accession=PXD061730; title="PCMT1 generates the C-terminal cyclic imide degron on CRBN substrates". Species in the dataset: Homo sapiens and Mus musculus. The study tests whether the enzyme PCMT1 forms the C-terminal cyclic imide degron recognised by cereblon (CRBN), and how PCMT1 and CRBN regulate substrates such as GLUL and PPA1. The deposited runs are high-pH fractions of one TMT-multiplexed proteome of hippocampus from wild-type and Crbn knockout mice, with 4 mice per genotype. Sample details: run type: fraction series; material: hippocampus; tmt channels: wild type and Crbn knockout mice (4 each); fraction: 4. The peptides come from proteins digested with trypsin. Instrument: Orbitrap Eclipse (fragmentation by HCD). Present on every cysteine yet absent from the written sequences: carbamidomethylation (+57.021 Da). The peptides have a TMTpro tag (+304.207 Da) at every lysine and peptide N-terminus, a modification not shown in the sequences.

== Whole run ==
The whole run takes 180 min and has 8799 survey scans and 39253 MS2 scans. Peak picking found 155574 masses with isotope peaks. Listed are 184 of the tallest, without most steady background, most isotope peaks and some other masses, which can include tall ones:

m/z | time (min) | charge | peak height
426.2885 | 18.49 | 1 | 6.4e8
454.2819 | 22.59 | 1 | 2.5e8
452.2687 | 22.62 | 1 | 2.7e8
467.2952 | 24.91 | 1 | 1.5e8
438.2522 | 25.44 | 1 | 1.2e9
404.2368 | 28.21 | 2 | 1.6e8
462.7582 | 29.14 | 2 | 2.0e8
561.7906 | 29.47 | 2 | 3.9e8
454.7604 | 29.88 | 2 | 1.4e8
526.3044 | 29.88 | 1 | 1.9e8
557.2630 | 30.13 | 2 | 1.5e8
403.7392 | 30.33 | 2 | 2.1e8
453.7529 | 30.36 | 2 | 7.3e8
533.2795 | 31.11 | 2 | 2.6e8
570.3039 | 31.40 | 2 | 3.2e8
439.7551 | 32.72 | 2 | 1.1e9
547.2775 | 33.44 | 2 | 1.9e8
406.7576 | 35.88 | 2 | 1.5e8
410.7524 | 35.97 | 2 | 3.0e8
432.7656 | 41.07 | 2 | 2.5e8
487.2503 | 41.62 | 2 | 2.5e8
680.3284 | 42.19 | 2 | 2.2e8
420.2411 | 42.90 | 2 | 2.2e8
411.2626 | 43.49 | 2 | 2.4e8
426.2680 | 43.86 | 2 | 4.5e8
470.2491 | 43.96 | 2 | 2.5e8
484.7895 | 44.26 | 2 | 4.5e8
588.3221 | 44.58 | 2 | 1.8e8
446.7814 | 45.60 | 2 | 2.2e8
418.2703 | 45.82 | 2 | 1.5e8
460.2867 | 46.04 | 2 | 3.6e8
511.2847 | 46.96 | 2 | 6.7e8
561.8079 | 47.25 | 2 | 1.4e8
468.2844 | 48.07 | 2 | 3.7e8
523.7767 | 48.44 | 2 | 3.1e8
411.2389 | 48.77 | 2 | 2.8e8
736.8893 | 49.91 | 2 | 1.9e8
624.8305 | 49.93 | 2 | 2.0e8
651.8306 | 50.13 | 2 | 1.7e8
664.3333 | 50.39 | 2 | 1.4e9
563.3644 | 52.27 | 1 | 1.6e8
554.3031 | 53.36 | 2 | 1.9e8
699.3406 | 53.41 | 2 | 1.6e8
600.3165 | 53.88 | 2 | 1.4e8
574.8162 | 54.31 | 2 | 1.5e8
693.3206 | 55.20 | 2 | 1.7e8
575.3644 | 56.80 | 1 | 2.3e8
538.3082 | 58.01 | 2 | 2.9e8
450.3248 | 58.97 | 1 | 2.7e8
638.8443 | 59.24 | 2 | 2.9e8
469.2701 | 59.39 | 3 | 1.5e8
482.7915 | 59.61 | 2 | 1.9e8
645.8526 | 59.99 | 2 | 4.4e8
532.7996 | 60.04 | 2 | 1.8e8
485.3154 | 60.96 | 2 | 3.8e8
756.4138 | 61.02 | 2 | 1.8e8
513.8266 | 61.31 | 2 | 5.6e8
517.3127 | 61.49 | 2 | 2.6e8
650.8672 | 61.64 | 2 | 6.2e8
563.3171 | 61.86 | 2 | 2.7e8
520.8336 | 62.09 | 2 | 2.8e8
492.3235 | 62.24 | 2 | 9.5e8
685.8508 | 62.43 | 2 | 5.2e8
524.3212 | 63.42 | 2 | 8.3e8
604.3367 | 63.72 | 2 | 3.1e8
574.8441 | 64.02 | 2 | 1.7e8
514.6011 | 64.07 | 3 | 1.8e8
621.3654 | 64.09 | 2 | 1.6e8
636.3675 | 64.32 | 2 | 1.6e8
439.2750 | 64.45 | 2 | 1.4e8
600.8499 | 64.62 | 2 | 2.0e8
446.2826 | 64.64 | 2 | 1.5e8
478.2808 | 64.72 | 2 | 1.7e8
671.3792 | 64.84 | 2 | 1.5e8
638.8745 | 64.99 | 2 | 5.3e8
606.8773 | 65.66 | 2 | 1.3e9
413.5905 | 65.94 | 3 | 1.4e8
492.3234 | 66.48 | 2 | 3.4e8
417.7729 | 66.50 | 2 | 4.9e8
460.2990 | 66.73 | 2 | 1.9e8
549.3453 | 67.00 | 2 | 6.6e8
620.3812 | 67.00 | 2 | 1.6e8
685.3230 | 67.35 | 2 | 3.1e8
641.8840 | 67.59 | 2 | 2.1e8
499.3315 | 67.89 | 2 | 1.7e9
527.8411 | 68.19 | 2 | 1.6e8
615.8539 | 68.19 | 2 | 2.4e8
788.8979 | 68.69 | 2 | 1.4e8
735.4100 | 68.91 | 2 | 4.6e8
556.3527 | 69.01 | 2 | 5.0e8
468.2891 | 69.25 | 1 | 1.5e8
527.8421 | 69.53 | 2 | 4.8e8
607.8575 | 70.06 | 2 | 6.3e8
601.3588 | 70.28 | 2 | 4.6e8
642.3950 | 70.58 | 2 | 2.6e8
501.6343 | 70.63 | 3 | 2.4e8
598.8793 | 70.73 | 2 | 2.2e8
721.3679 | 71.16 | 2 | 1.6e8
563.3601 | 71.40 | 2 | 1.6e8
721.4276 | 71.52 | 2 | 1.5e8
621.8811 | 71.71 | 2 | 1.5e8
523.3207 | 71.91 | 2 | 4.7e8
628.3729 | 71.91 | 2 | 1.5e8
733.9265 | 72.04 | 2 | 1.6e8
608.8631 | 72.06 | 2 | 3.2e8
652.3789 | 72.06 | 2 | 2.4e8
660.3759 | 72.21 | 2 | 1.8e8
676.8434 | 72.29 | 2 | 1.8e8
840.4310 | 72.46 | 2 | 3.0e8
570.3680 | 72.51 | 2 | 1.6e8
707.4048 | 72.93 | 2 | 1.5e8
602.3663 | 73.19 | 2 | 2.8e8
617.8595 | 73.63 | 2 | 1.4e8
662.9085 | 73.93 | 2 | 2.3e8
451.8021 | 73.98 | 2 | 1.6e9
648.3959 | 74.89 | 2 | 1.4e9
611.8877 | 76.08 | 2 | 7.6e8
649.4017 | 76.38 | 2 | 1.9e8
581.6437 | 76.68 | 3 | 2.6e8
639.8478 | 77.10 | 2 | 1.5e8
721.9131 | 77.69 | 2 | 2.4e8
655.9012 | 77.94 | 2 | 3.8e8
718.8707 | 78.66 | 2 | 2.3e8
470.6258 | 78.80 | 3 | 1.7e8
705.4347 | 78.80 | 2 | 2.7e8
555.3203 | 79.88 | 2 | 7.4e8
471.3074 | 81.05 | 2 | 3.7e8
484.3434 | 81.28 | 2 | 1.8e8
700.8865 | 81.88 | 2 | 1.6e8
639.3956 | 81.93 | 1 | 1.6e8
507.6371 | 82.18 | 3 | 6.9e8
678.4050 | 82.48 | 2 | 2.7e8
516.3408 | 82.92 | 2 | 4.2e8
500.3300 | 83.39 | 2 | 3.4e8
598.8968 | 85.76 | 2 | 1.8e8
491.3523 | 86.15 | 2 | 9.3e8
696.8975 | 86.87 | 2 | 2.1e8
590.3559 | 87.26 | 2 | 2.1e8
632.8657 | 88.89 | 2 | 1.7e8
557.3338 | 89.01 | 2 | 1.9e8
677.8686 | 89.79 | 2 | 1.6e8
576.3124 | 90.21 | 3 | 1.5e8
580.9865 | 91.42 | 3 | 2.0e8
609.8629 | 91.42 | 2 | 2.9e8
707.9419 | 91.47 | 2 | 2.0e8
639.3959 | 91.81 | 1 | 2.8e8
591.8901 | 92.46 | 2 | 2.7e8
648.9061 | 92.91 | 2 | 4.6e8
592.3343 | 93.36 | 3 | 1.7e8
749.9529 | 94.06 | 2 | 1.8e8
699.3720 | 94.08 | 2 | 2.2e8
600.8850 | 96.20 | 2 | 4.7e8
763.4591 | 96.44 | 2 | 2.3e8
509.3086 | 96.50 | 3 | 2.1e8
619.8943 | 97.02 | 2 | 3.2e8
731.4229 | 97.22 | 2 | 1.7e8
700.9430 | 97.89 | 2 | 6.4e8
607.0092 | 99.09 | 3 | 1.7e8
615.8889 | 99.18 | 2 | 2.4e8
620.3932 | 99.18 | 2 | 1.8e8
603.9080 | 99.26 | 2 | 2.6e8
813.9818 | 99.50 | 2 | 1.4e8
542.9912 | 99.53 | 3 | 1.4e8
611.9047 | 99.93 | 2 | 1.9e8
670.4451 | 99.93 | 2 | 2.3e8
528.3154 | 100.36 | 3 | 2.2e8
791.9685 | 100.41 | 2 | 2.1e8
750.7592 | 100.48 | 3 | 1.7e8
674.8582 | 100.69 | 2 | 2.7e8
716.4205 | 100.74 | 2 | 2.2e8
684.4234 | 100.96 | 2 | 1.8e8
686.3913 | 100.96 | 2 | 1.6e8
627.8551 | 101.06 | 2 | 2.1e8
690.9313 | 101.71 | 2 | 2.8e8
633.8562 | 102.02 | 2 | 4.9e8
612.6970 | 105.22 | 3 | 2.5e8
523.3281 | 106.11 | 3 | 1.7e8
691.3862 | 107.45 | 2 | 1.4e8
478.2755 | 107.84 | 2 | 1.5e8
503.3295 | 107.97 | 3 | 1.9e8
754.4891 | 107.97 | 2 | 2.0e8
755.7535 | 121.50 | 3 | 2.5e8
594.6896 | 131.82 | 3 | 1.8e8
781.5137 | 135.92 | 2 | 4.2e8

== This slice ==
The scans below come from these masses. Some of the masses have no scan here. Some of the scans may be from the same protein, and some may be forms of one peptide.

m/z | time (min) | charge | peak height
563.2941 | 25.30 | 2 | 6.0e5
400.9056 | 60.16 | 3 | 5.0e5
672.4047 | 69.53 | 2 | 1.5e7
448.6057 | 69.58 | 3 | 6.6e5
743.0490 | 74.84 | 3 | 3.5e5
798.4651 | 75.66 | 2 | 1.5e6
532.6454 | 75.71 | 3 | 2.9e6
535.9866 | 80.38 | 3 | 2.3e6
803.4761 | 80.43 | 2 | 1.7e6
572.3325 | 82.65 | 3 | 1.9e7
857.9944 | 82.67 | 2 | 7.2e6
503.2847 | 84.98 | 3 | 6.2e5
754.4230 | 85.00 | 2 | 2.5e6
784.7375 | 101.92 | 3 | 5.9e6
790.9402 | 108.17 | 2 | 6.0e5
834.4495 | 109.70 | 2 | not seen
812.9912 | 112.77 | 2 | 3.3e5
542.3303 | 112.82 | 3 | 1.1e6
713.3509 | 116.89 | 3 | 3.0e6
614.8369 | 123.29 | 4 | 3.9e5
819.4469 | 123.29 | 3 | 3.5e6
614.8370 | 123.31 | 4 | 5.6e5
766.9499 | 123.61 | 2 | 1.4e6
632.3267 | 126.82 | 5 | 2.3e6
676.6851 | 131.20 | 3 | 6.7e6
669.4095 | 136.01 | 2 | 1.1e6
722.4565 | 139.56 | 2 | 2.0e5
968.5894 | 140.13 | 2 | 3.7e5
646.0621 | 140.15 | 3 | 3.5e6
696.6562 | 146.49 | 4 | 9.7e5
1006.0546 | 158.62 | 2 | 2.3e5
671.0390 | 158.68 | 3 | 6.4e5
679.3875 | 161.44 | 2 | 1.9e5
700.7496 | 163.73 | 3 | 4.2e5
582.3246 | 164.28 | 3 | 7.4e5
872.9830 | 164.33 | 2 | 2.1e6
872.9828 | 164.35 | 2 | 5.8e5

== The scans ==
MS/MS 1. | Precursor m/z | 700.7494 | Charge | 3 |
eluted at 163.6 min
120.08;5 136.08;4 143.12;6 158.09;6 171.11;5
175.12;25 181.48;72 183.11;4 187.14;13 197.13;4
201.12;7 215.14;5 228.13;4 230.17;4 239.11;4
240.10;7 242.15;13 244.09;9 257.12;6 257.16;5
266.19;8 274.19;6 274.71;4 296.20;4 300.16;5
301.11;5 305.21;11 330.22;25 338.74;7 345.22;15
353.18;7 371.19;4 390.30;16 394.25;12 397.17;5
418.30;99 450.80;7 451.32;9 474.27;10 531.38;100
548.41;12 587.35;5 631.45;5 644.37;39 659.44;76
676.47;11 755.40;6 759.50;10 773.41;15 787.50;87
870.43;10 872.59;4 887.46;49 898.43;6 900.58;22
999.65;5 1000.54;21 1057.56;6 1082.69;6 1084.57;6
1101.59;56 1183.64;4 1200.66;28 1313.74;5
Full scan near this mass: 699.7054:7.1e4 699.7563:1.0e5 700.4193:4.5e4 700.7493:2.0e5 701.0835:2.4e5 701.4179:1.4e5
Fragment matches:
y1: 175.12
y2: 274.19
y3: 345.22
y4: 474.27
y5: 587.35
y6: 644.37
y7: 773.41
y8: 887.46
y9: 1000.54
y10: 1101.59
y11: 1200.66
y12: 1313.74
b1: 418.30
b2: 531.38
b3: 659.44
b4: 787.50
b5: 900.58
b6: 999.65
y1-NH3: 158.09
y2-NH3: 257.16
y7-H2O: 755.40
y8-NH3: 870.43
y10-NH3: 1084.57
y11-NH3: 1183.64
b7-H2O: 1082.69
a1: 390.30
a3: 631.45
a4: 759.50
a5: 872.59
GI-CO internal: 143.12
GI internal: 171.11
VT-H2O internal: 183.11
TL-CO internal: 187.14
TL-H2O internal: 197.13
VT internal: 201.12
TL internal: 215.14
LN internal: 228.13
LQ internal: 242.15
NE internal: 244.09
QQ internal: 257.12
EGI internal: 300.16
NEG internal: 301.11
GIEA internal: 371.19
cleaved tag: 305.21
Rank 1: ILQQLVTLNEGIEAVR
Probability: 99%
Competing matches: none found
Source protein: Leucine rich adaptor protein 1 (Lurap1, Q9D6I9)

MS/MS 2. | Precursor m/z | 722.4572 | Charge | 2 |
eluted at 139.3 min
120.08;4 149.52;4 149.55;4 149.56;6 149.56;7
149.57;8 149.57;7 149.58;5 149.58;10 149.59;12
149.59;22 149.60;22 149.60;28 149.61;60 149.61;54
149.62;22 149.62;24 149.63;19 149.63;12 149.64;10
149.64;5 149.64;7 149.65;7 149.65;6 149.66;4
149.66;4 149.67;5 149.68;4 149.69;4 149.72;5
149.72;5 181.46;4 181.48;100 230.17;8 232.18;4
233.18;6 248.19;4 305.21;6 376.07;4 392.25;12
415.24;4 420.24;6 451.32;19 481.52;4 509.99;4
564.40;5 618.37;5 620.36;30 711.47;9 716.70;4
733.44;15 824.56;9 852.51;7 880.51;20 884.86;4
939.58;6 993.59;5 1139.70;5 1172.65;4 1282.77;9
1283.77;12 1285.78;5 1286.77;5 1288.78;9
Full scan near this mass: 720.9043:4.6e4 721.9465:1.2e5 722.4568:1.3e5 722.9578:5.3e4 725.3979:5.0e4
Fragment matches:
y1: 451.32
y2: 564.40
y3: 711.47
y4: 824.56
y5: 939.58
b1: 392.25
b3: 620.36
b4: 733.44
b5: 880.51
b6: 993.59
a5: 852.51
Imm-F: 120.08
cleaved tag: 305.21
Rank 1: SLDIFIK
Probability: 50%
Competing matches: SLDLFIK, 50%
I/L variants: identical fragment masses.
Source protein: HEAT repeat-containing protein 1 (HEATR1, Q9H583, Homo sapiens)

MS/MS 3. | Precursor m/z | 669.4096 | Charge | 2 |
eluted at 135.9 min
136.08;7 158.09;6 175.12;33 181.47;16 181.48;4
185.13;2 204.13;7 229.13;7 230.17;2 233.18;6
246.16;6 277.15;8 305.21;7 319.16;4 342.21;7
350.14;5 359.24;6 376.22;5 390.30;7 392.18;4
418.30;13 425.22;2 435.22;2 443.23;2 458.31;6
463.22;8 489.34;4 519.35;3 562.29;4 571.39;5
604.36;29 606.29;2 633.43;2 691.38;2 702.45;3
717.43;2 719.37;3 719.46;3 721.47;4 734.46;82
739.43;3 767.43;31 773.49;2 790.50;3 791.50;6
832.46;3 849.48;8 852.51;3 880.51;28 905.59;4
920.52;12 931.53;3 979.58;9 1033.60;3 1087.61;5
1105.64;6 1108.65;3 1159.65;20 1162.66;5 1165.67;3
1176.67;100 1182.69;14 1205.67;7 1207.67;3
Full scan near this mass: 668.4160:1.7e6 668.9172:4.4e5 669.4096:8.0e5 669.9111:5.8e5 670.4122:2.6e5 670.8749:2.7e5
Fragment matches:
y1: 175.12
y2: 246.16
y3: 359.24
y4: 458.31
y5: 571.39
y6: 734.46
y7: 849.48
y8: 920.52
b1: 418.30
b2: 489.34
b3: 604.36
b4: 767.43
b5: 880.51
b6: 979.58
y1-NH3: 158.09
y2-NH3: 229.13
y3-NH3: 342.21
y6-NH3: 717.43
y7-NH3: 832.46
a1: 390.30
a4: 739.43
a5: 852.51
LA internal: 185.13
YL internal: 277.15
ADY internal: 350.14
YLV internal: 376.22
DYL internal: 392.18
ADYL internal: 463.22
Imm-Y: 136.08
cleaved tag: 305.21
Rank 1: LADYLVLAR
Probability: 99%
Competing matches: none found
Source protein: Long-chain-fatty-acid--CoA ligase ACSBG1 (Acsbg1, Q99PU5)

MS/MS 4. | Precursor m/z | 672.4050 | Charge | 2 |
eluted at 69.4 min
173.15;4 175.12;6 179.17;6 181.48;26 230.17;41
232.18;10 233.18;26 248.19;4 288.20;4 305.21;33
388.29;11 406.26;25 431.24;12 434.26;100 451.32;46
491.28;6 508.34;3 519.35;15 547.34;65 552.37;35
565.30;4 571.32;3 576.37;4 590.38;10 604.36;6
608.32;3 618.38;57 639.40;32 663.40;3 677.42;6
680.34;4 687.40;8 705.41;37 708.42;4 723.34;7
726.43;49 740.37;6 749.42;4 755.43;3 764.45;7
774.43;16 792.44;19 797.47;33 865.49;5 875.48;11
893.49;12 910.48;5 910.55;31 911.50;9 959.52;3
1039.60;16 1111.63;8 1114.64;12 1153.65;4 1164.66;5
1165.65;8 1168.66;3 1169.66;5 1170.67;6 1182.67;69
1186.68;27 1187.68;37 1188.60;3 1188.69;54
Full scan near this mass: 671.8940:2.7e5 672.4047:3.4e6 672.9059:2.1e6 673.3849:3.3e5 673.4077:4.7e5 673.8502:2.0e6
Fragment matches:
y1: 451.32
y2: 552.37
y3: 639.40
y4: 726.43
y5: 797.47
y6: 910.55
b1: 434.26
b2: 547.34
b3: 618.38
b4: 705.41
b5: 792.44
b6: 893.49
y4-H2O: 708.42
b4-H2O: 687.40
b5-H2O: 774.43
b6-H2O: 875.48
a1: 406.26
a2: 519.35
a3: 590.38
a4: 677.42
a5: 764.45
a6: 865.49
precursor-H2O++: 663.40
cleaved tag: 305.21
Rank 1: ELASSTK
Probability: 99%
Competing matches: none found
Source protein: Neurobeachin (Nbea, Q9EPN1)

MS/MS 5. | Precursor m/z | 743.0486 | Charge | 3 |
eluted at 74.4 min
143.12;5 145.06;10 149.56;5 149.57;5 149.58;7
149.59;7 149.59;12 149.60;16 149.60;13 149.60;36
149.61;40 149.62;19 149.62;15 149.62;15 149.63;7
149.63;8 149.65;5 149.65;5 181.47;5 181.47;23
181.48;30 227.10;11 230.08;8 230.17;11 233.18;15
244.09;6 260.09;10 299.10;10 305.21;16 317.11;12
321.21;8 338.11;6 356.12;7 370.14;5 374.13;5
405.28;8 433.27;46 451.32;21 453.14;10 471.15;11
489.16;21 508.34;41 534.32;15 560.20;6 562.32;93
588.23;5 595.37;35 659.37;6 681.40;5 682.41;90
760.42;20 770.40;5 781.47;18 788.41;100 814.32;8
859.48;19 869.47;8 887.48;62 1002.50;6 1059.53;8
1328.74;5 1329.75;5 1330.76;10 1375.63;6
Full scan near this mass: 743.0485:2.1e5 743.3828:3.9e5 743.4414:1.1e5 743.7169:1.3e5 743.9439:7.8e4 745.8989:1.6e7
Fragment matches:
y1: 451.32
y2: 508.34
y3: 595.37
y4: 682.41
y5: 781.47
b1: 433.27
b2: 562.32
b3: 659.37
b4: 788.41
b5: 887.48
b6: 1002.50
b7: 1059.53
b11: 1375.63
b4-H2O: 770.40
b5-H2O: 869.47
a1: 405.28
a2: 534.32
a4: 760.42
a5: 859.48
GS internal: 145.06
EP internal: 227.10
N(+0.98)GG internal: 230.08
GDA internal: 244.09
SGD internal: 260.09
N(+0.98)GGS internal: 317.11
cleaved tag: 305.21
Rank 1: QEPEVN(+0.98)GGSGDAVSSGK
Probability: 99%
Competing matches: none found
Source protein: Nuclear autoantigenic sperm protein (Nasp, Q99MD9)

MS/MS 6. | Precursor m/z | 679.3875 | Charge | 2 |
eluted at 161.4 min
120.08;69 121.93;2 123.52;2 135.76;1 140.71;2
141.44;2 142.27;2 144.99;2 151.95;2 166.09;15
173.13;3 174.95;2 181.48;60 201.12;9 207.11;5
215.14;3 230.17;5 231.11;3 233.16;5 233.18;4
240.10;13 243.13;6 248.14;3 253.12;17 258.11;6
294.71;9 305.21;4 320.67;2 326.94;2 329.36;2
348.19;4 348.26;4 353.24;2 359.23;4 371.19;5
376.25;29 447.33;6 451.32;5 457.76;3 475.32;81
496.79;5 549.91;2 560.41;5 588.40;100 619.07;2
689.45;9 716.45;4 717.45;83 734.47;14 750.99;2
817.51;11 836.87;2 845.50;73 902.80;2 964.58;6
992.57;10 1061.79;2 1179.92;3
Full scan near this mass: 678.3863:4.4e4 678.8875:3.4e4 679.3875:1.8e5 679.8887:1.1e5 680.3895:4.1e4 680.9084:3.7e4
Fragment matches:
y1: 166.09
y2: 253.12
b1: 376.25
b2: 475.32
b3: 588.40
b4: 717.45
b5: 845.50
b6: 992.57
y3-H2O: 348.19
a1: 348.26
a2: 447.33
a3: 560.41
a4: 689.45
a5: 817.51
a6: 964.58
LS-CO internal: 173.13
LS internal: 201.12
LE-CO internal: 215.14
EQ-H2O internal: 240.10
LE internal: 243.13
EQ internal: 258.11
LEQ internal: 371.19
Imm-F: 120.08
cleaved tag: 305.21
Rank 1: AVLEQFLSF
Probability: 99%
Competing matches: none found
Source protein: Neurobeachin (Nbea, Q9EPN1)

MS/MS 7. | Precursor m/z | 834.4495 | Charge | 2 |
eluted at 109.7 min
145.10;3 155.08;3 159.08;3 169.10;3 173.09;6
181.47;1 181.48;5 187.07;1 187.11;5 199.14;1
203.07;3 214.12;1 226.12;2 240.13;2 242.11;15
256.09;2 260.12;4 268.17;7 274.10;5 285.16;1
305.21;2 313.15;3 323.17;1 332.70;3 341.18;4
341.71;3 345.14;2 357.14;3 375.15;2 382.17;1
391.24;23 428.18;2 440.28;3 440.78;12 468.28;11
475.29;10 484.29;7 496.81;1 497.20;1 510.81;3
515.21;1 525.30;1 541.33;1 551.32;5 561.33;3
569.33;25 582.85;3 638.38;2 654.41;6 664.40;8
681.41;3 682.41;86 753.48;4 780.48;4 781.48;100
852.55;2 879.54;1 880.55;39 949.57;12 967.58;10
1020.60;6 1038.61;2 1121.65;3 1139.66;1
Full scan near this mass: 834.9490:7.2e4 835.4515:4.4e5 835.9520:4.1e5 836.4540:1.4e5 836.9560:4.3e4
Fragment matches: none made
Rank 1: no reliable match

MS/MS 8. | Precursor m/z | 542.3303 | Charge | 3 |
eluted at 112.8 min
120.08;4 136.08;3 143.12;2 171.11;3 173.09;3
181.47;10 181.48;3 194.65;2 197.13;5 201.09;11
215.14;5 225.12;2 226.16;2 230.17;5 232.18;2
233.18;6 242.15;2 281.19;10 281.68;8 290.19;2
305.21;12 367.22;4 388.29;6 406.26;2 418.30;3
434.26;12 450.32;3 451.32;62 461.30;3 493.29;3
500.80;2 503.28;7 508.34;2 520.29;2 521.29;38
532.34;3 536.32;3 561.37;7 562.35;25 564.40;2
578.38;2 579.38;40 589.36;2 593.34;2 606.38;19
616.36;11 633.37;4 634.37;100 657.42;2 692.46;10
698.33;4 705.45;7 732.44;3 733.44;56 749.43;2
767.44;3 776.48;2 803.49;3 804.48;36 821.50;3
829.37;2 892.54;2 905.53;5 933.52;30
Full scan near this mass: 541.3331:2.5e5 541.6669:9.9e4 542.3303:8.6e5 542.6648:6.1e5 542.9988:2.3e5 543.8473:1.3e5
Fragment matches:
y1: 451.32
y1++: 226.16
y2: 579.38
y2++: 290.19
y3: 692.46
y4: 821.50
y5: 892.54
b1: 434.26
b2: 521.29
b3: 634.37
b4: 733.44
b5: 804.48
b6: 933.52
y2-H2O: 561.37
y2-NH3: 562.35
y2-NH3++: 281.68
y4-H2O: 803.49
b2-H2O: 503.28
b3-H2O: 616.36
a1: 406.26
a2: 493.29
a3: 606.38
a4: 705.45
a5: 776.48
a6: 905.53
VA-CO internal: 143.12
VA internal: 171.11
AE-CO internal: 173.09
AE internal: 201.09
IQ internal: 242.15
cleaved tag: 305.21
Rank 1: ESLVAEIQK
Probability: 99%
Competing matches: none found
Source protein: Histidine--tRNA ligase, mitochondrial (Hars2, Q99KK9)

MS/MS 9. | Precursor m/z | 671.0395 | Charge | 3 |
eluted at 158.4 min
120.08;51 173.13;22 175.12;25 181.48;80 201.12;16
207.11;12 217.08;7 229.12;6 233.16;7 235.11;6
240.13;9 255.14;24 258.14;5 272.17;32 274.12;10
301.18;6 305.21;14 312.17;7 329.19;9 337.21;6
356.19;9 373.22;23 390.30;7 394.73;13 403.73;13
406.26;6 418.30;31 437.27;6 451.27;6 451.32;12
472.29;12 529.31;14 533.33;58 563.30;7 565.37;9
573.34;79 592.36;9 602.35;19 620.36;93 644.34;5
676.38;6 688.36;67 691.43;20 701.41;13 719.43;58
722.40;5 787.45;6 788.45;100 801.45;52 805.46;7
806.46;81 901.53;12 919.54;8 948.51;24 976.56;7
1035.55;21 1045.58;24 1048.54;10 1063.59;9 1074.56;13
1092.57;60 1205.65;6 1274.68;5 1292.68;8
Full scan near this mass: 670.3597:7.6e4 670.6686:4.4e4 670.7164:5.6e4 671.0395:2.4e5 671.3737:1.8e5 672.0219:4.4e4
Fragment matches:
y1: 175.12
y2: 272.17
y3: 373.22
y4: 472.29
y5: 573.34
y6: 688.36
y7: 801.45
y8: 948.51
y9: 1035.55
y10: 1092.57
y11: 1205.65
y12: 1292.68
b1: 418.30
b2: 533.33
b3: 620.36
b4: 719.43
b5: 806.46
b6: 919.54
b7: 976.56
b8: 1063.59
y2-NH3: 255.14
y3-NH3: 356.19
y10-H2O: 1074.56
y12-H2O: 1274.68
b3-H2O: 602.35
b4-H2O: 701.41
b5-H2O: 788.45
b6-H2O: 901.53
b8-H2O: 1045.58
a1: 390.30
a3: 592.36
a4: 691.43
SI-CO internal: 173.13
SI internal: 201.12
SF-CO internal: 207.11
DT internal: 217.08
LD internal: 229.12
SF internal: 235.11
SIG-H2O internal: 240.13
SIG internal: 258.14
Imm-F: 120.08
cleaved tag: 305.21
Rank 1: LDSVSIGSFLDTVTPR
Probability: 99%
Competing matches: none found
Source protein: Leucine rich adaptor protein 1 (Lurap1, Q9D6I9)

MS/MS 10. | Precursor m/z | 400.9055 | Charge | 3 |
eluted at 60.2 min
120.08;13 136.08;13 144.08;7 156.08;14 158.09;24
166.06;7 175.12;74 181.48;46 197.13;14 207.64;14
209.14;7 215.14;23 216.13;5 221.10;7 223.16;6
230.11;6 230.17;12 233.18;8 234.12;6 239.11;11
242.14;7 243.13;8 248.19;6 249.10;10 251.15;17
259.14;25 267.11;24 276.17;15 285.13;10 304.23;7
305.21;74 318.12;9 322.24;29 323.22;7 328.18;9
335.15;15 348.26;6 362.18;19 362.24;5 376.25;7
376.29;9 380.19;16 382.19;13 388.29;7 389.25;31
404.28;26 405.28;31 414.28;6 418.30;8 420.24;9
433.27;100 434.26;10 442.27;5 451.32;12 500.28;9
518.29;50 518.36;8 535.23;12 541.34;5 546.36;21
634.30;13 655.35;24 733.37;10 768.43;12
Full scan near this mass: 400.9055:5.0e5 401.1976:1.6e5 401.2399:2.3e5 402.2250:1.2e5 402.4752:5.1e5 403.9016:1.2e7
Fragment matches:
y1: 175.12
y2: 276.17
y3: 389.25
y4: 518.29
y5: 655.35
y5++: 328.18
y6: 768.43
b1: 433.27
b2: 546.36
y1-NH3: 158.09
y2-NH3: 259.14
y4-H2O: 500.28
a1: 405.28
a2: 518.36
IT-H2O internal: 197.13
IT internal: 215.14
LH-CO internal: 223.16
HE-CO internal: 239.11
EI internal: 243.13
HE-H2O internal: 249.10
LH internal: 251.15
HE internal: 267.11
LHE-H2O internal: 362.18
LHE internal: 380.19
cleaved tag: 305.21
Rank 1: QLHEITR
Probability: 99%
Competing matches: none found
Source protein: Ubiquitin carboxyl-terminal hydrolase 24 (Usp24, B1AY13)

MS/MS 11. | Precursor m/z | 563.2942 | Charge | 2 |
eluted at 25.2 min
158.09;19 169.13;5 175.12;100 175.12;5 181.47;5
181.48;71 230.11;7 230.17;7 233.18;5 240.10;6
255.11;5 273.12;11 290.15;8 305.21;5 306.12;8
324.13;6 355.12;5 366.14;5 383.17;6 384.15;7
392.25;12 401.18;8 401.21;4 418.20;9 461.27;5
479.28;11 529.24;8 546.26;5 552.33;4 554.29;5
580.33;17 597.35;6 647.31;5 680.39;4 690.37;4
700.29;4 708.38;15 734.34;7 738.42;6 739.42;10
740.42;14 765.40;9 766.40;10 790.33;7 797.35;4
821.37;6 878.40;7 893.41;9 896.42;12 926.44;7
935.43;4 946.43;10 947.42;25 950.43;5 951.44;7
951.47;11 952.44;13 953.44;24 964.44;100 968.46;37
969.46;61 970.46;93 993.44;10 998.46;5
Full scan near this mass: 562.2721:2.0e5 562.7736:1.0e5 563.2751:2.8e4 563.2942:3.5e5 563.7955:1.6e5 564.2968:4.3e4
Fragment matches:
y1: 175.12
y2: 290.15
y3: 418.20
y4: 546.26
y5: 647.31
y6: 734.34
b1: 392.25
b2: 479.28
b3: 580.33
b4: 708.38
b6: 951.47
y1-NH3: 158.09
y2-NH3: 273.12
y3-NH3: 401.18
y4-NH3: 529.24
b2-H2O: 461.27
b4-H2O: 690.37
a3: 552.33
a4: 680.39
precursor-H2O++: 554.29
cleaved tag: 305.21
Rank 1: SSTQQDR
Probability: 99%
Competing matches: none found
Source protein: Neurobeachin (Nbea, Q9EPN1)

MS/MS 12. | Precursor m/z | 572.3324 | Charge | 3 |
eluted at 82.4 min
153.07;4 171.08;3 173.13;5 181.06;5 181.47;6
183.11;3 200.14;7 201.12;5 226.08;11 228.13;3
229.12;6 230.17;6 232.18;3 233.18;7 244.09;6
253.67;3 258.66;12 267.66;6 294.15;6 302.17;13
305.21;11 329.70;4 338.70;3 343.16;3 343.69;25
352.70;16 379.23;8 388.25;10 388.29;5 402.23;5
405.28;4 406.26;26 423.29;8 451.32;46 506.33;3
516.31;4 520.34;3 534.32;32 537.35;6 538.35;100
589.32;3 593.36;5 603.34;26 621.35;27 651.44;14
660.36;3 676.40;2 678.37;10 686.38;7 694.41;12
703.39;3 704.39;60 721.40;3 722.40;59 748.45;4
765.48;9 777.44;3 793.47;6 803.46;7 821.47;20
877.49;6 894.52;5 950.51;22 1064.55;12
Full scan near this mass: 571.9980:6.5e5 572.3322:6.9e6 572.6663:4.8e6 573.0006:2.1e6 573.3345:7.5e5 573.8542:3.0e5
Fragment matches:
y1: 451.32
y2: 538.35
y3: 651.44
y4: 765.48
y5: 894.52
b1: 406.26
b2: 534.32
b3: 621.35
b4: 722.40
b5: 821.47
b6: 950.51
b7: 1064.55
y2-H2O: 520.34
y4-NH3: 748.45
y5-NH3: 877.49
b2-H2O: 516.31
b3-H2O: 603.34
b4-H2O: 704.39
b5-H2O: 803.46
a2: 506.33
a3: 593.36
a4: 694.41
a5: 793.47
TV-CO internal: 173.13
TV-H2O internal: 183.11
NL-CO internal: 200.14
TV internal: 201.12
EN-H2O internal: 226.08
NL internal: 228.13
VE internal: 229.12
EN internal: 244.09
VEN internal: 343.16
cleaved tag: 305.21
Rank 1: TQSTVENLSK
Probability: 99%
Competing matches: none found
Source protein: Glycerol kinase (Gk, Q64516)

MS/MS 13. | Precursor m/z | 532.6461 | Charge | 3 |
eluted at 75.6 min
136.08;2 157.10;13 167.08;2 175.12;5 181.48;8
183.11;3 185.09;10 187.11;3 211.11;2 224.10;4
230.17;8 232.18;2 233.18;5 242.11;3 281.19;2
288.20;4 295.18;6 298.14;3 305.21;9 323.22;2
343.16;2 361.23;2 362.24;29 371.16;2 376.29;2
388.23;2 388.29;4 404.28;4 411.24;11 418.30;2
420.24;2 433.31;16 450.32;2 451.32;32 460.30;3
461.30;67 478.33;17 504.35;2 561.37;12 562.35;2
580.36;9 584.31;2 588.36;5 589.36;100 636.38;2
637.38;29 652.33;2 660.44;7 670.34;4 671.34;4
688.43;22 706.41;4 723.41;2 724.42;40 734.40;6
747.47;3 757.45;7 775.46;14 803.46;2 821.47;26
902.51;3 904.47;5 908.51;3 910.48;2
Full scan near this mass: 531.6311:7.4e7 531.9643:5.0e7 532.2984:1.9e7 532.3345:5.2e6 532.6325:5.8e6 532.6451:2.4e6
Fragment matches:
y1: 451.32
y2: 580.36
y3: 637.38
y4: 724.42
y5: 821.47
y5++: 411.24
b1: 362.24
b2: 461.30
b3: 589.36
b4: 688.43
b5: 775.46
y2-H2O: 562.35
y4-H2O: 706.41
y5-H2O: 803.46
b5-H2O: 757.45
a2: 433.31
a3: 561.37
a4: 660.44
a5: 747.47
SP-CO internal: 157.10
SP-H2O internal: 167.08
SP internal: 185.09
VS internal: 187.11
PSG-H2O internal: 224.10
PSG internal: 242.11
PSGE internal: 371.16
cleaved tag: 305.21
Rank 1: GVQVSPSGEK
Probability: 99%
Competing matches: none found
Source protein: NADH dehydrogenase [ubiquinone] iron-sulfur protein 6, mitochondrial (Ndufs6, P52503)

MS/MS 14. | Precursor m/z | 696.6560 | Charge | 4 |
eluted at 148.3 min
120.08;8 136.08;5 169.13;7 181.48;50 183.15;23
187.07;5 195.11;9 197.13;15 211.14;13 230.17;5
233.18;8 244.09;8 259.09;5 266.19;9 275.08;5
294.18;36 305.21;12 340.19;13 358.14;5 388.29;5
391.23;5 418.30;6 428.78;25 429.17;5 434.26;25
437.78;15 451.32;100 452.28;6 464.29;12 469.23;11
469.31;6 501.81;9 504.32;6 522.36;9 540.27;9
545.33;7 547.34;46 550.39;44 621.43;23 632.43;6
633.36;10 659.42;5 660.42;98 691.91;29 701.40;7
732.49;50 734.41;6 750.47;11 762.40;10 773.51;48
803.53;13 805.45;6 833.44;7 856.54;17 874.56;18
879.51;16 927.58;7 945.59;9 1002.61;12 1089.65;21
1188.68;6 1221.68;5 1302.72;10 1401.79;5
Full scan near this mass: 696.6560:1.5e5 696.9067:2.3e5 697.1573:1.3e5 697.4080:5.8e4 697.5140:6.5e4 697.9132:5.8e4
Fragment matches:
y1: 451.32
y2: 550.39
y3: 621.43
y4: 750.47
y5: 879.51
y7: 1089.65
y7++: 545.33
y10++: 691.91
b1: 434.26
b2: 547.34
b3: 660.42
b4: 773.51
b5: 874.56
b6: 945.59
b7: 1002.61
b9: 1188.68
b10: 1302.72
b11: 1401.79
b5-H2O: 856.54
b6-H2O: 927.58
a3: 632.43
VP-CO internal: 169.13
PI-CO internal: 183.15
GE internal: 187.07
PP internal: 195.11
VP internal: 197.13
PI internal: 211.14
EN internal: 244.09
EE internal: 259.09
VPP internal: 294.18
PIE internal: 340.19
GGEN internal: 358.14
PPVP internal: 391.23
PIEE internal: 469.23
PPVPI internal: 504.32
PIEEA internal: 540.27
PPVPIE internal: 633.36
cleaved tag: 305.21
Rank 1: ELIITAGGENVPPVPIEEAVK
Probability: 99%
Competing matches: none found
Source protein: Long-chain-fatty-acid--CoA ligase ACSBG1 (Acsbg1, Q99PU5)

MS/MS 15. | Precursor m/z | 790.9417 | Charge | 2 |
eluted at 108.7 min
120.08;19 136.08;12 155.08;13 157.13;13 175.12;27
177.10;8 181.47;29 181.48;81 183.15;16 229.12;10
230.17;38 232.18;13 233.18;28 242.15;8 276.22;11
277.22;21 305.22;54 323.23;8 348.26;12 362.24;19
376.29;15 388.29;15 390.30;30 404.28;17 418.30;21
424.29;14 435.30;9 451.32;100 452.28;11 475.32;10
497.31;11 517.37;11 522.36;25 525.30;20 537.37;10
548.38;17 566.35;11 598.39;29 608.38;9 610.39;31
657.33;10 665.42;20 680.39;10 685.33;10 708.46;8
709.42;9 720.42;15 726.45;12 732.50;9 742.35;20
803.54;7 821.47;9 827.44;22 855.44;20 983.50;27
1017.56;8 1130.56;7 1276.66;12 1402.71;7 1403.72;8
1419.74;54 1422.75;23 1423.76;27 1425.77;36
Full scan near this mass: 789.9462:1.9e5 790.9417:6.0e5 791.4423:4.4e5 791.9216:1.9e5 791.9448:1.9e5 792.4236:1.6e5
Fragment matches:
y1: 451.32
y2: 598.39
y3: 726.45
b1: 362.24
b2: 525.30
b3: 685.33
b4: 742.35
b5: 855.44
b6: 983.50
b7: 1130.56
y3-NH3: 709.42
a2: 497.31
a3: 657.33
a5: 827.44
Imm-F: 120.08
Imm-Y: 136.08
cleaved tag: 305.22
Rank 1: GYCGLQFK
Probability: 99%
Competing matches: none found
Source protein: NADH dehydrogenase [ubiquinone] iron-sulfur protein 6, mitochondrial (Ndufs6, P52503)

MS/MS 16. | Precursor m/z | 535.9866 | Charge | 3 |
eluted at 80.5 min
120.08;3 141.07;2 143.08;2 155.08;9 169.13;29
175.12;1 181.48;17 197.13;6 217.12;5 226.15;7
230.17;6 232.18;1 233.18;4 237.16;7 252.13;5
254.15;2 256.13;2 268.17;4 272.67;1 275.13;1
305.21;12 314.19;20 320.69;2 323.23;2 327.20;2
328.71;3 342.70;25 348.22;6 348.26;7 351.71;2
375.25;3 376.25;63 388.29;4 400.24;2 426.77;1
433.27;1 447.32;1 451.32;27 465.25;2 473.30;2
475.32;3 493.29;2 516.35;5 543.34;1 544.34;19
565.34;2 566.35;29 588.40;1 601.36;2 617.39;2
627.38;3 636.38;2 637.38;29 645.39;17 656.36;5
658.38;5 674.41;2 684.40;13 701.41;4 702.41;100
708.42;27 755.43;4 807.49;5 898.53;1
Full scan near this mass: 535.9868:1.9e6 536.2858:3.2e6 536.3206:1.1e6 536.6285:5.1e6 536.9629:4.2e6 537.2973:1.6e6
Fragment matches:
y1: 451.32
y2: 566.35
y3: 637.38
y4: 708.42
y5: 807.49
b1: 376.25
b2: 473.30
b3: 544.34
b4: 645.39
b5: 702.41
b7: 898.53
b4-H2O: 627.38
b5-H2O: 684.40
a1: 348.26
a3: 516.35
a4: 617.39
a5: 674.41
AA internal: 143.08
GP internal: 155.08
PV-CO internal: 169.13
PV internal: 197.13
GPV internal: 254.15
TGP internal: 256.13
PVA internal: 268.17
cleaved tag: 305.21
Rank 1: APATGPVAADK
Probability: 99%
Competing matches: none found
Source protein: Potassium/sodium hyperpolarization-activated cyclic nucleotide-gated channel 1 (Hcn1, O88704)

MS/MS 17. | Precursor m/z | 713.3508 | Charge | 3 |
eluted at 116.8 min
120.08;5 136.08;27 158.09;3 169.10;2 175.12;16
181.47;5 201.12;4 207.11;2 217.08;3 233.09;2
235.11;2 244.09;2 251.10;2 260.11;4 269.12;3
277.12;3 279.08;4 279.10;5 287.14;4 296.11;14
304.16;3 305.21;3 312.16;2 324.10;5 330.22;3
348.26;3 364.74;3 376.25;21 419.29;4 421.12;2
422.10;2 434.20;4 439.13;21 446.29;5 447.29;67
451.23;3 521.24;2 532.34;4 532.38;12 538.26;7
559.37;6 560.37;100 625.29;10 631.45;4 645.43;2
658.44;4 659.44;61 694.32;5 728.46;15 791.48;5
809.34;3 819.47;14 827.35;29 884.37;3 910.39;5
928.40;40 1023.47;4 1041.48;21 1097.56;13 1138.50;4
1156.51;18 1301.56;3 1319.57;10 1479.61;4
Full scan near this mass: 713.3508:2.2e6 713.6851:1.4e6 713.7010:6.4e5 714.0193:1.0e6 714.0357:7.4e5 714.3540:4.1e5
Fragment matches:
y1: 175.12
y2: 304.16
y3: 451.23
y4: 538.26
y5: 625.29
y7: 827.35
y8: 928.40
y9: 1041.48
y10: 1156.51
y11: 1319.57
y12: 1479.61
b1: 376.25
b2: 447.29
b3: 560.37
b4: 659.44
b5: 819.47
b7: 1097.56
y1-NH3: 158.09
y2-NH3: 287.14
y3-NH3: 434.20
y6-H2O: 694.32
y7-H2O: 809.34
y8-H2O: 910.39
y9-H2O: 1023.47
y10-H2O: 1138.50
y11-H2O: 1301.56
a1: 348.26
a2: 419.29
a3: 532.38
a4: 631.45
a5: 791.48
SF-CO internal: 207.11
TD internal: 217.08
SF internal: 235.11
YD-CO internal: 251.10
VC internal: 260.11
FE internal: 277.12
YD internal: 279.10
CY-CO internal: 296.11
CY internal: 324.10
CYD internal: 439.13
Imm-F: 120.08
Imm-Y: 136.08
cleaved tag: 305.21
Rank 1: AAIVCYDLTDSSSFER
Probability: 99%
Competing matches: none found
Source protein: Ras-related protein Rab-24 (Rab24, P35290)

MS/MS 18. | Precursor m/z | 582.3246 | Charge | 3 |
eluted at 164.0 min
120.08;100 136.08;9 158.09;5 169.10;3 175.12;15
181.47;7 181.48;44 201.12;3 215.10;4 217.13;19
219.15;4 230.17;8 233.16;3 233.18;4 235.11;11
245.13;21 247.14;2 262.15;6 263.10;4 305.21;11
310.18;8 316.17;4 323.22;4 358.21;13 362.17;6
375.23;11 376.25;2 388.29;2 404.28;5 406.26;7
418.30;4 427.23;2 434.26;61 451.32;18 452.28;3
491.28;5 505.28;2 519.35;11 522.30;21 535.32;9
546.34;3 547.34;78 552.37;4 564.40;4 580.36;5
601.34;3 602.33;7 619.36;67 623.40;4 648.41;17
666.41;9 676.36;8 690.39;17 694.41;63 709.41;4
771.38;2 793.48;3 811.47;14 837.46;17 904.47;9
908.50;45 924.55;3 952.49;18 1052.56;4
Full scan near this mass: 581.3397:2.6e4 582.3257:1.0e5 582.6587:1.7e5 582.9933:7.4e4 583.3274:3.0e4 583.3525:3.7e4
Fragment matches:
y1: 175.12
y2: 262.15
y3: 375.23
y4: 522.30
y5: 619.36
y5++: 310.18
y6: 690.39
y7: 837.46
y8: 952.49
b1: 434.26
b2: 547.34
b3: 694.41
b4: 793.48
b5: 908.50
y1-NH3: 158.09
y3-NH3: 358.21
y4-NH3: 505.28
y5-H2O: 601.34
y5-NH3: 602.33
a1: 406.26
a2: 519.35
a3: 666.41
AP internal: 169.10
LS internal: 201.12
VD internal: 215.10
PF-CO internal: 217.13
FV-CO internal: 219.15
DF-CO internal: 235.11
PF internal: 245.13
FV internal: 247.14
DF internal: 263.10
FAP internal: 316.17
FVD internal: 362.17
Imm-F: 120.08
cleaved tag: 305.21
Rank 1: EIFVDFAPFLSR
Probability: 99%
Competing matches: none found
Source protein: Neurobeachin (Nbea, Q9EPN1) (or a close relative)

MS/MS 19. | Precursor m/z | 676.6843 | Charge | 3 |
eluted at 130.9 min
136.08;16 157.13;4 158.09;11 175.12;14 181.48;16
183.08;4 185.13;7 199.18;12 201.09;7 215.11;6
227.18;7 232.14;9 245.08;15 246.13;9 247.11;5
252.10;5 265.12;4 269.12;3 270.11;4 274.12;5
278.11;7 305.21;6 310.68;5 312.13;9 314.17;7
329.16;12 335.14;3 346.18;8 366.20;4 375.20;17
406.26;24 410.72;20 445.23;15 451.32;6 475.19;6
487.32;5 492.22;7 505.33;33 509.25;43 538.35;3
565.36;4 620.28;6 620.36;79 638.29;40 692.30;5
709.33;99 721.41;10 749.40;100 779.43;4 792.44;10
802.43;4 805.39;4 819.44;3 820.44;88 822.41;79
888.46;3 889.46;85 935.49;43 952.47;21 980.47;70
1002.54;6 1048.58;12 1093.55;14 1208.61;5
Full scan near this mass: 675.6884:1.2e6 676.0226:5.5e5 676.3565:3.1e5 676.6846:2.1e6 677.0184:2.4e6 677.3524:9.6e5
Fragment matches:
y1: 175.12
y2: 232.14
y3: 346.18
y4: 509.25
y5: 638.29
y6: 709.33
y7: 822.41
y8: 935.49
y9: 1048.58
y10: 1208.61
b1: 406.26
b2: 505.33
b3: 620.36
b4: 749.40
b5: 820.44
b6: 980.47
b7: 1093.55
y1-NH3: 158.09
y2-NH3: 215.11
y3-NH3: 329.16
y4-NH3: 492.22
y5-H2O: 620.28
y6-NH3: 692.30
y7-NH3: 805.39
b2-H2O: 487.32
b5-H2O: 802.43
a4: 721.41
a5: 792.44
a6: 952.47
LA-CO internal: 157.13
EA-H2O internal: 183.08
LA internal: 185.13
LL-CO internal: 199.18
EA internal: 201.09
LL internal: 227.18
DE internal: 245.08
CL-CO internal: 246.13
CL internal: 274.12
YN internal: 278.11
LAE internal: 314.17
YNG internal: 335.14
Imm-Y: 136.08
cleaved tag: 305.21
Rank 1: TVDEACLLLAEYNGR
Probability: 99%
Competing matches: none found
Source protein: Regulation of nuclear pre-mRNA domain-containing protein 1B (Rprd1b, Q9CSU0)

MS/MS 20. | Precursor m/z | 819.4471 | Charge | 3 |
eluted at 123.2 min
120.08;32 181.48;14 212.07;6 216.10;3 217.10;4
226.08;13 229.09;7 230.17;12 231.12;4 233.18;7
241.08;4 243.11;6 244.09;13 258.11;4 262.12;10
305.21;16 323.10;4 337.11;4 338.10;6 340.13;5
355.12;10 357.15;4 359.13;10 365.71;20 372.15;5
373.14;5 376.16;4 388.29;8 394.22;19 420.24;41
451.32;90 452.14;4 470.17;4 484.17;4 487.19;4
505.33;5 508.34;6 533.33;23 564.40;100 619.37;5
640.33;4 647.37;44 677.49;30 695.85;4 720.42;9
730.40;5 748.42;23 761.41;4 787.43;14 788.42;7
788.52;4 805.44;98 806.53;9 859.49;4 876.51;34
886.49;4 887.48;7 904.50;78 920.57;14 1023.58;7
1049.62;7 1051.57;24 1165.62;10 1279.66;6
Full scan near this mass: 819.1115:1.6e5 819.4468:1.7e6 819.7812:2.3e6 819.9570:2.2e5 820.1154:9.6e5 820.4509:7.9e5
Fragment matches:
y1: 451.32
y2: 564.40
y3: 677.49
y4: 806.53
y5: 920.57
y6: 1049.62
b1: 420.24
b2: 533.33
b3: 647.37
b4: 748.42
b5: 805.44
b6: 904.50
b7: 1051.57
b8: 1165.62
b9: 1279.66
y4-H2O: 788.52
b4-H2O: 730.40
b5-H2O: 787.43
b5-NH3: 788.42
b6-H2O: 886.49
b6-NH3: 887.48
a2: 505.33
a3: 619.37
a4: 720.42
a6: 876.51
a7: 1023.58
NT internal: 216.10
EN-H2O internal: 226.08
NN internal: 229.09
NQ internal: 243.11
EN internal: 244.09
QE internal: 258.11
FN internal: 262.12
ENE-H2O internal: 355.12
NNQ internal: 357.15
NQE internal: 372.15
ENE internal: 373.14
FNN internal: 376.16
Imm-F: 120.08
cleaved tag: 305.21
Rank 1: DLNTGVFNNQENEILK
Probability: 99%
Competing matches: none found
Source protein: Potassium/sodium hyperpolarization-activated cyclic nucleotide-gated channel 1 (Hcn1, O88704)

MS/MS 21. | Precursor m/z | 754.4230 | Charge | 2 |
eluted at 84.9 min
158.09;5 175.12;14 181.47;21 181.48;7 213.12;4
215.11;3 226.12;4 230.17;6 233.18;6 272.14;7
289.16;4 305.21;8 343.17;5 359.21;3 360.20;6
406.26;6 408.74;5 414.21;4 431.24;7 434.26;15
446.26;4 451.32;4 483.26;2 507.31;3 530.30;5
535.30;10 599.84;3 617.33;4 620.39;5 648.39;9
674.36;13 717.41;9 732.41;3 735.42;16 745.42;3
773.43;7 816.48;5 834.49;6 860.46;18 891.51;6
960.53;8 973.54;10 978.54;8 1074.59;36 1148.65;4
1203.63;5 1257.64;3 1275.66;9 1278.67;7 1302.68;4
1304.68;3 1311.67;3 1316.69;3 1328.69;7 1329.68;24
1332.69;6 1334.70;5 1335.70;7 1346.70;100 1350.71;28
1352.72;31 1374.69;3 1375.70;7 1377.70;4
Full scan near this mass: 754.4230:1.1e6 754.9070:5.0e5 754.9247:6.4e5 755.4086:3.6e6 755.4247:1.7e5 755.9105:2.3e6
Fragment matches:
y1: 175.12
y3: 289.16
y4: 360.20
y5: 431.24
y6: 530.30
y7: 617.33
y8: 674.36
y9: 773.43
y10: 860.46
y11: 973.54
y12: 1074.59
b1: 434.26
b2: 535.30
b3: 648.39
b4: 735.42
b5: 834.49
b6: 891.51
b7: 978.54
b9: 1148.65
y1-NH3: 158.09
y2-NH3: 215.11
y3-NH3: 272.14
y4-NH3: 343.17
y5-NH3: 414.21
b4-H2O: 717.41
b5-H2O: 816.48
b7-H2O: 960.53
a1: 406.26
a2: 507.31
a3: 620.39
precursor-H2O++: 745.42
cleaved tag: 305.21
Rank 1: ETLSVGSVAAGGR
Probability: 99%
Competing matches: none found
Source protein: Histidine--tRNA ligase, mitochondrial (Hars2, Q99KK9)

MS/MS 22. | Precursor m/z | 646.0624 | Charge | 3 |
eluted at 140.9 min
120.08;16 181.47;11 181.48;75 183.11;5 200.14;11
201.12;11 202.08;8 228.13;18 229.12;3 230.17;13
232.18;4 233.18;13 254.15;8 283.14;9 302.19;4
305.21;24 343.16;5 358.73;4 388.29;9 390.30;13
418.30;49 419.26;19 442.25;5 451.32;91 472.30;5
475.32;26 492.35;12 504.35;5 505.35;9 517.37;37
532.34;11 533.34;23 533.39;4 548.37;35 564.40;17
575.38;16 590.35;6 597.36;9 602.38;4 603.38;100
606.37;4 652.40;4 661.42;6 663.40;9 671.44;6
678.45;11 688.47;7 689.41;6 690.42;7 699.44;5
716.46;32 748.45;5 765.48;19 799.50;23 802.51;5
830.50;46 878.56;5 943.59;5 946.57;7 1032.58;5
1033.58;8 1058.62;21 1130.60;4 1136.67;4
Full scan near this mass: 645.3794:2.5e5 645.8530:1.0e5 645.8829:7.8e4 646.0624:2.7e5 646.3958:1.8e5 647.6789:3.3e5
Fragment matches:
y1: 451.32
y2: 564.40
y3: 678.45
y4: 765.48
y5: 878.56
b1: 418.30
b2: 475.32
b3: 603.38
b4: 716.46
b5: 830.50
b6: 943.59
b7: 1058.62
y3-NH3: 661.42
y4-NH3: 748.45
b4-NH3: 699.44
a1: 390.30
a3: 575.38
a4: 688.47
a5: 802.51
IS-H2O internal: 183.11
LN-CO internal: 200.14
IS internal: 201.12
SN internal: 202.08
LN internal: 228.13
ID internal: 229.12
NID internal: 343.16
cleaved tag: 305.21
Rank 1: LGQLNIDISNIK
Probability: 99%
Competing matches: none found
Source protein: Glycerol kinase (Gk, Q64516)

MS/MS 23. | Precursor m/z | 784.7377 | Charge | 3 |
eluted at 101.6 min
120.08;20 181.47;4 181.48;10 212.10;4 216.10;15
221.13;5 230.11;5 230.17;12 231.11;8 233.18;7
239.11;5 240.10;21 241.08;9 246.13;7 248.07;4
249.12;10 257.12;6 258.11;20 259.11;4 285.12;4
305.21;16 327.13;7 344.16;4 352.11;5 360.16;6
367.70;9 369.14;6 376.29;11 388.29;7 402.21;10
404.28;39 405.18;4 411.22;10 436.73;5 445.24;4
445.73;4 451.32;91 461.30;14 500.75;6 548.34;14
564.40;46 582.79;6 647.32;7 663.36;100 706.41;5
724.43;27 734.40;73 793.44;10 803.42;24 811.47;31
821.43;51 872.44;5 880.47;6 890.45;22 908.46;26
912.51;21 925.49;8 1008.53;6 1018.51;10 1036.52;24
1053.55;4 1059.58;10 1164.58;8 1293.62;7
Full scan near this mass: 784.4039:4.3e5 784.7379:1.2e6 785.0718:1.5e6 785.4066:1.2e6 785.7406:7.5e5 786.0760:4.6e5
Fragment matches:
y1: 451.32
y2: 564.40
y3: 724.43
y4: 811.47
y5: 912.51
y6: 1059.58
b1: 404.28
b2: 461.30
b3: 548.34
b4: 663.36
b5: 734.40
b6: 821.43
b7: 908.46
b8: 1036.52
b9: 1164.58
b10: 1293.62
b6-H2O: 803.42
b7-H2O: 890.45
b8-H2O: 1018.51
a1: 376.29
a5: 706.41
a6: 793.44
a7: 880.47
a8: 1008.53
SQ internal: 216.10
FT-CO internal: 221.13
QE-CO internal: 230.11
FT-H2O internal: 231.11
QE-H2O internal: 240.10
SC internal: 248.07
FT internal: 249.12
QQ internal: 257.12
QE internal: 258.11
SQQ internal: 344.16
QEF internal: 405.18
Imm-F: 120.08
cleaved tag: 305.21
Rank 1: VGSDASSQQEFTSCLK
Probability: 99%
Competing matches: none found
Source protein: Peroxisomal biogenesis factor 19 (Pex19, Q8VCI5)

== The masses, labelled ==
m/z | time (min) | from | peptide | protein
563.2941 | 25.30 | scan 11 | SSTQQDR | Nbea
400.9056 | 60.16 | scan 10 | QLHEITR | Usp24
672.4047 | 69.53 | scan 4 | ELASSTK | Nbea
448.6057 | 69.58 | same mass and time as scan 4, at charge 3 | ELASSTK | Nbea
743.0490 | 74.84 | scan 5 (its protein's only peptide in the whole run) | QEPEVN(+0.98)GGSGDAVSSGK | Nasp (rests on one peptide)
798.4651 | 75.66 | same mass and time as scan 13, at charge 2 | GVQVSPSGEK | Ndufs6
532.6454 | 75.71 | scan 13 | GVQVSPSGEK | Ndufs6
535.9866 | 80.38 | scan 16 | APATGPVAADK | Hcn1
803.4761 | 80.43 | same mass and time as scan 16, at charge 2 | APATGPVAADK | Hcn1
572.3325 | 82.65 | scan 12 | TQSTVENLSK | Gk
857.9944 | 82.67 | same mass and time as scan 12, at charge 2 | TQSTVENLSK | Gk
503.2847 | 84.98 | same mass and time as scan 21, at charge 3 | ETLSVGSVAAGGR | Hars2
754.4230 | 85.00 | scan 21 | ETLSVGSVAAGGR | Hars2
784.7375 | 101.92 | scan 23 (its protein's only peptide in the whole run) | VGSDASSQQEFTSCLK | Pex19 (rests on one peptide)
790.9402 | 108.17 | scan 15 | GYCGLQFK | Ndufs6
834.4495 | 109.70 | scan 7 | unassigned | -
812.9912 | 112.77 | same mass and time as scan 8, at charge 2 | ESLVAEIQK | Hars2
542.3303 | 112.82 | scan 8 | ESLVAEIQK | Hars2
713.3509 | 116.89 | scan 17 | AAIVCYDLTDSSSFER | Rab24
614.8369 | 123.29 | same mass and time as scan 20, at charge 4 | DLNTGVFNNQENEILK | Hcn1
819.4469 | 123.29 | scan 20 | DLNTGVFNNQENEILK | Hcn1
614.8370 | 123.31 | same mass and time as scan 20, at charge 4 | DLNTGVFNNQENEILK | Hcn1
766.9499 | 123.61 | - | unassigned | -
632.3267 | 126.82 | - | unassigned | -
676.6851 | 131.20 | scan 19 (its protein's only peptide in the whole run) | TVDEACLLLAEYNGR | Rprd1b (rests on one peptide)
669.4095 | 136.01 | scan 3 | LADYLVLAR | Acsbg1
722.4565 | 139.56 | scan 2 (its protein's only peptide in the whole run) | SLDIFIK (I or L uncertain) | HEATR1 (rests on one peptide)
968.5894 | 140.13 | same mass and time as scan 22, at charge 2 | LGQLNIDISNIK | Gk
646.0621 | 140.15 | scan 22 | LGQLNIDISNIK | Gk
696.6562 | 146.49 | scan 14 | ELIITAGGENVPPVPIEEAVK | Acsbg1
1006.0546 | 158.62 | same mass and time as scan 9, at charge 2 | LDSVSIGSFLDTVTPR | Lurap1
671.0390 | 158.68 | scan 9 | LDSVSIGSFLDTVTPR | Lurap1
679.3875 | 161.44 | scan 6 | AVLEQFLSF | Nbea
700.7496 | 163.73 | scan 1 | ILQQLVTLNEGIEAVR | Lurap1
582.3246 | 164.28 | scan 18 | EIFVDFAPFLSR | Nbea (or a close relative)
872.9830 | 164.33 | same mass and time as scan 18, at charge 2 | EIFVDFAPFLSR | Nbea (or a close relative)
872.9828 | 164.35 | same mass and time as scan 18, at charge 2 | EIFVDFAPFLSR | Nbea (or a close relative)

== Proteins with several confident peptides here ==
- Scans 1 and 9: 2 peptides of Leucine rich adaptor protein 1 (Lurap1, Q9D6I9). These scans cover residues 76-91 and 139-154 of its 239 residues.
- Scans 3 and 14: 2 peptides of Long-chain-fatty-acid--CoA ligase ACSBG1 (Acsbg1, Q99PU5). These scans cover residues 424-432 and 565-585 of its 721 residues.
- Scans 4, 6, 11 and 18: 4 peptides of Neurobeachin (Nbea, Q9EPN1). These scans cover residues 559-567, 1214-1220, 1283-1289 and 1891-1902 of its 2936 residues. 1 of the peptides could also come from a close relative.
- Scans 8 and 21: 2 peptides of Histidine--tRNA ligase, mitochondrial (Hars2, Q99KK9). These scans cover residues 350-362 and 492-500 of its 505 residues.
- Scans 12 and 22: 2 peptides of Glycerol kinase (Gk, Q64516). These scans cover residues 75-86 and 119-128 of its 559 residues.
- Scans 13 and 15: 2 peptides of NADH dehydrogenase [ubiquinone] iron-sulfur protein 6, mitochondrial (Ndufs6, P52503). These scans cover residues 21-30 and 105-112 of its 116 residues.
- Scans 16 and 20: 2 peptides of Potassium/sodium hyperpolarization-activated cyclic nucleotide-gated channel 1 (Hcn1, O88704). These scans cover residues 25-35 and 597-612 of its 910 residues.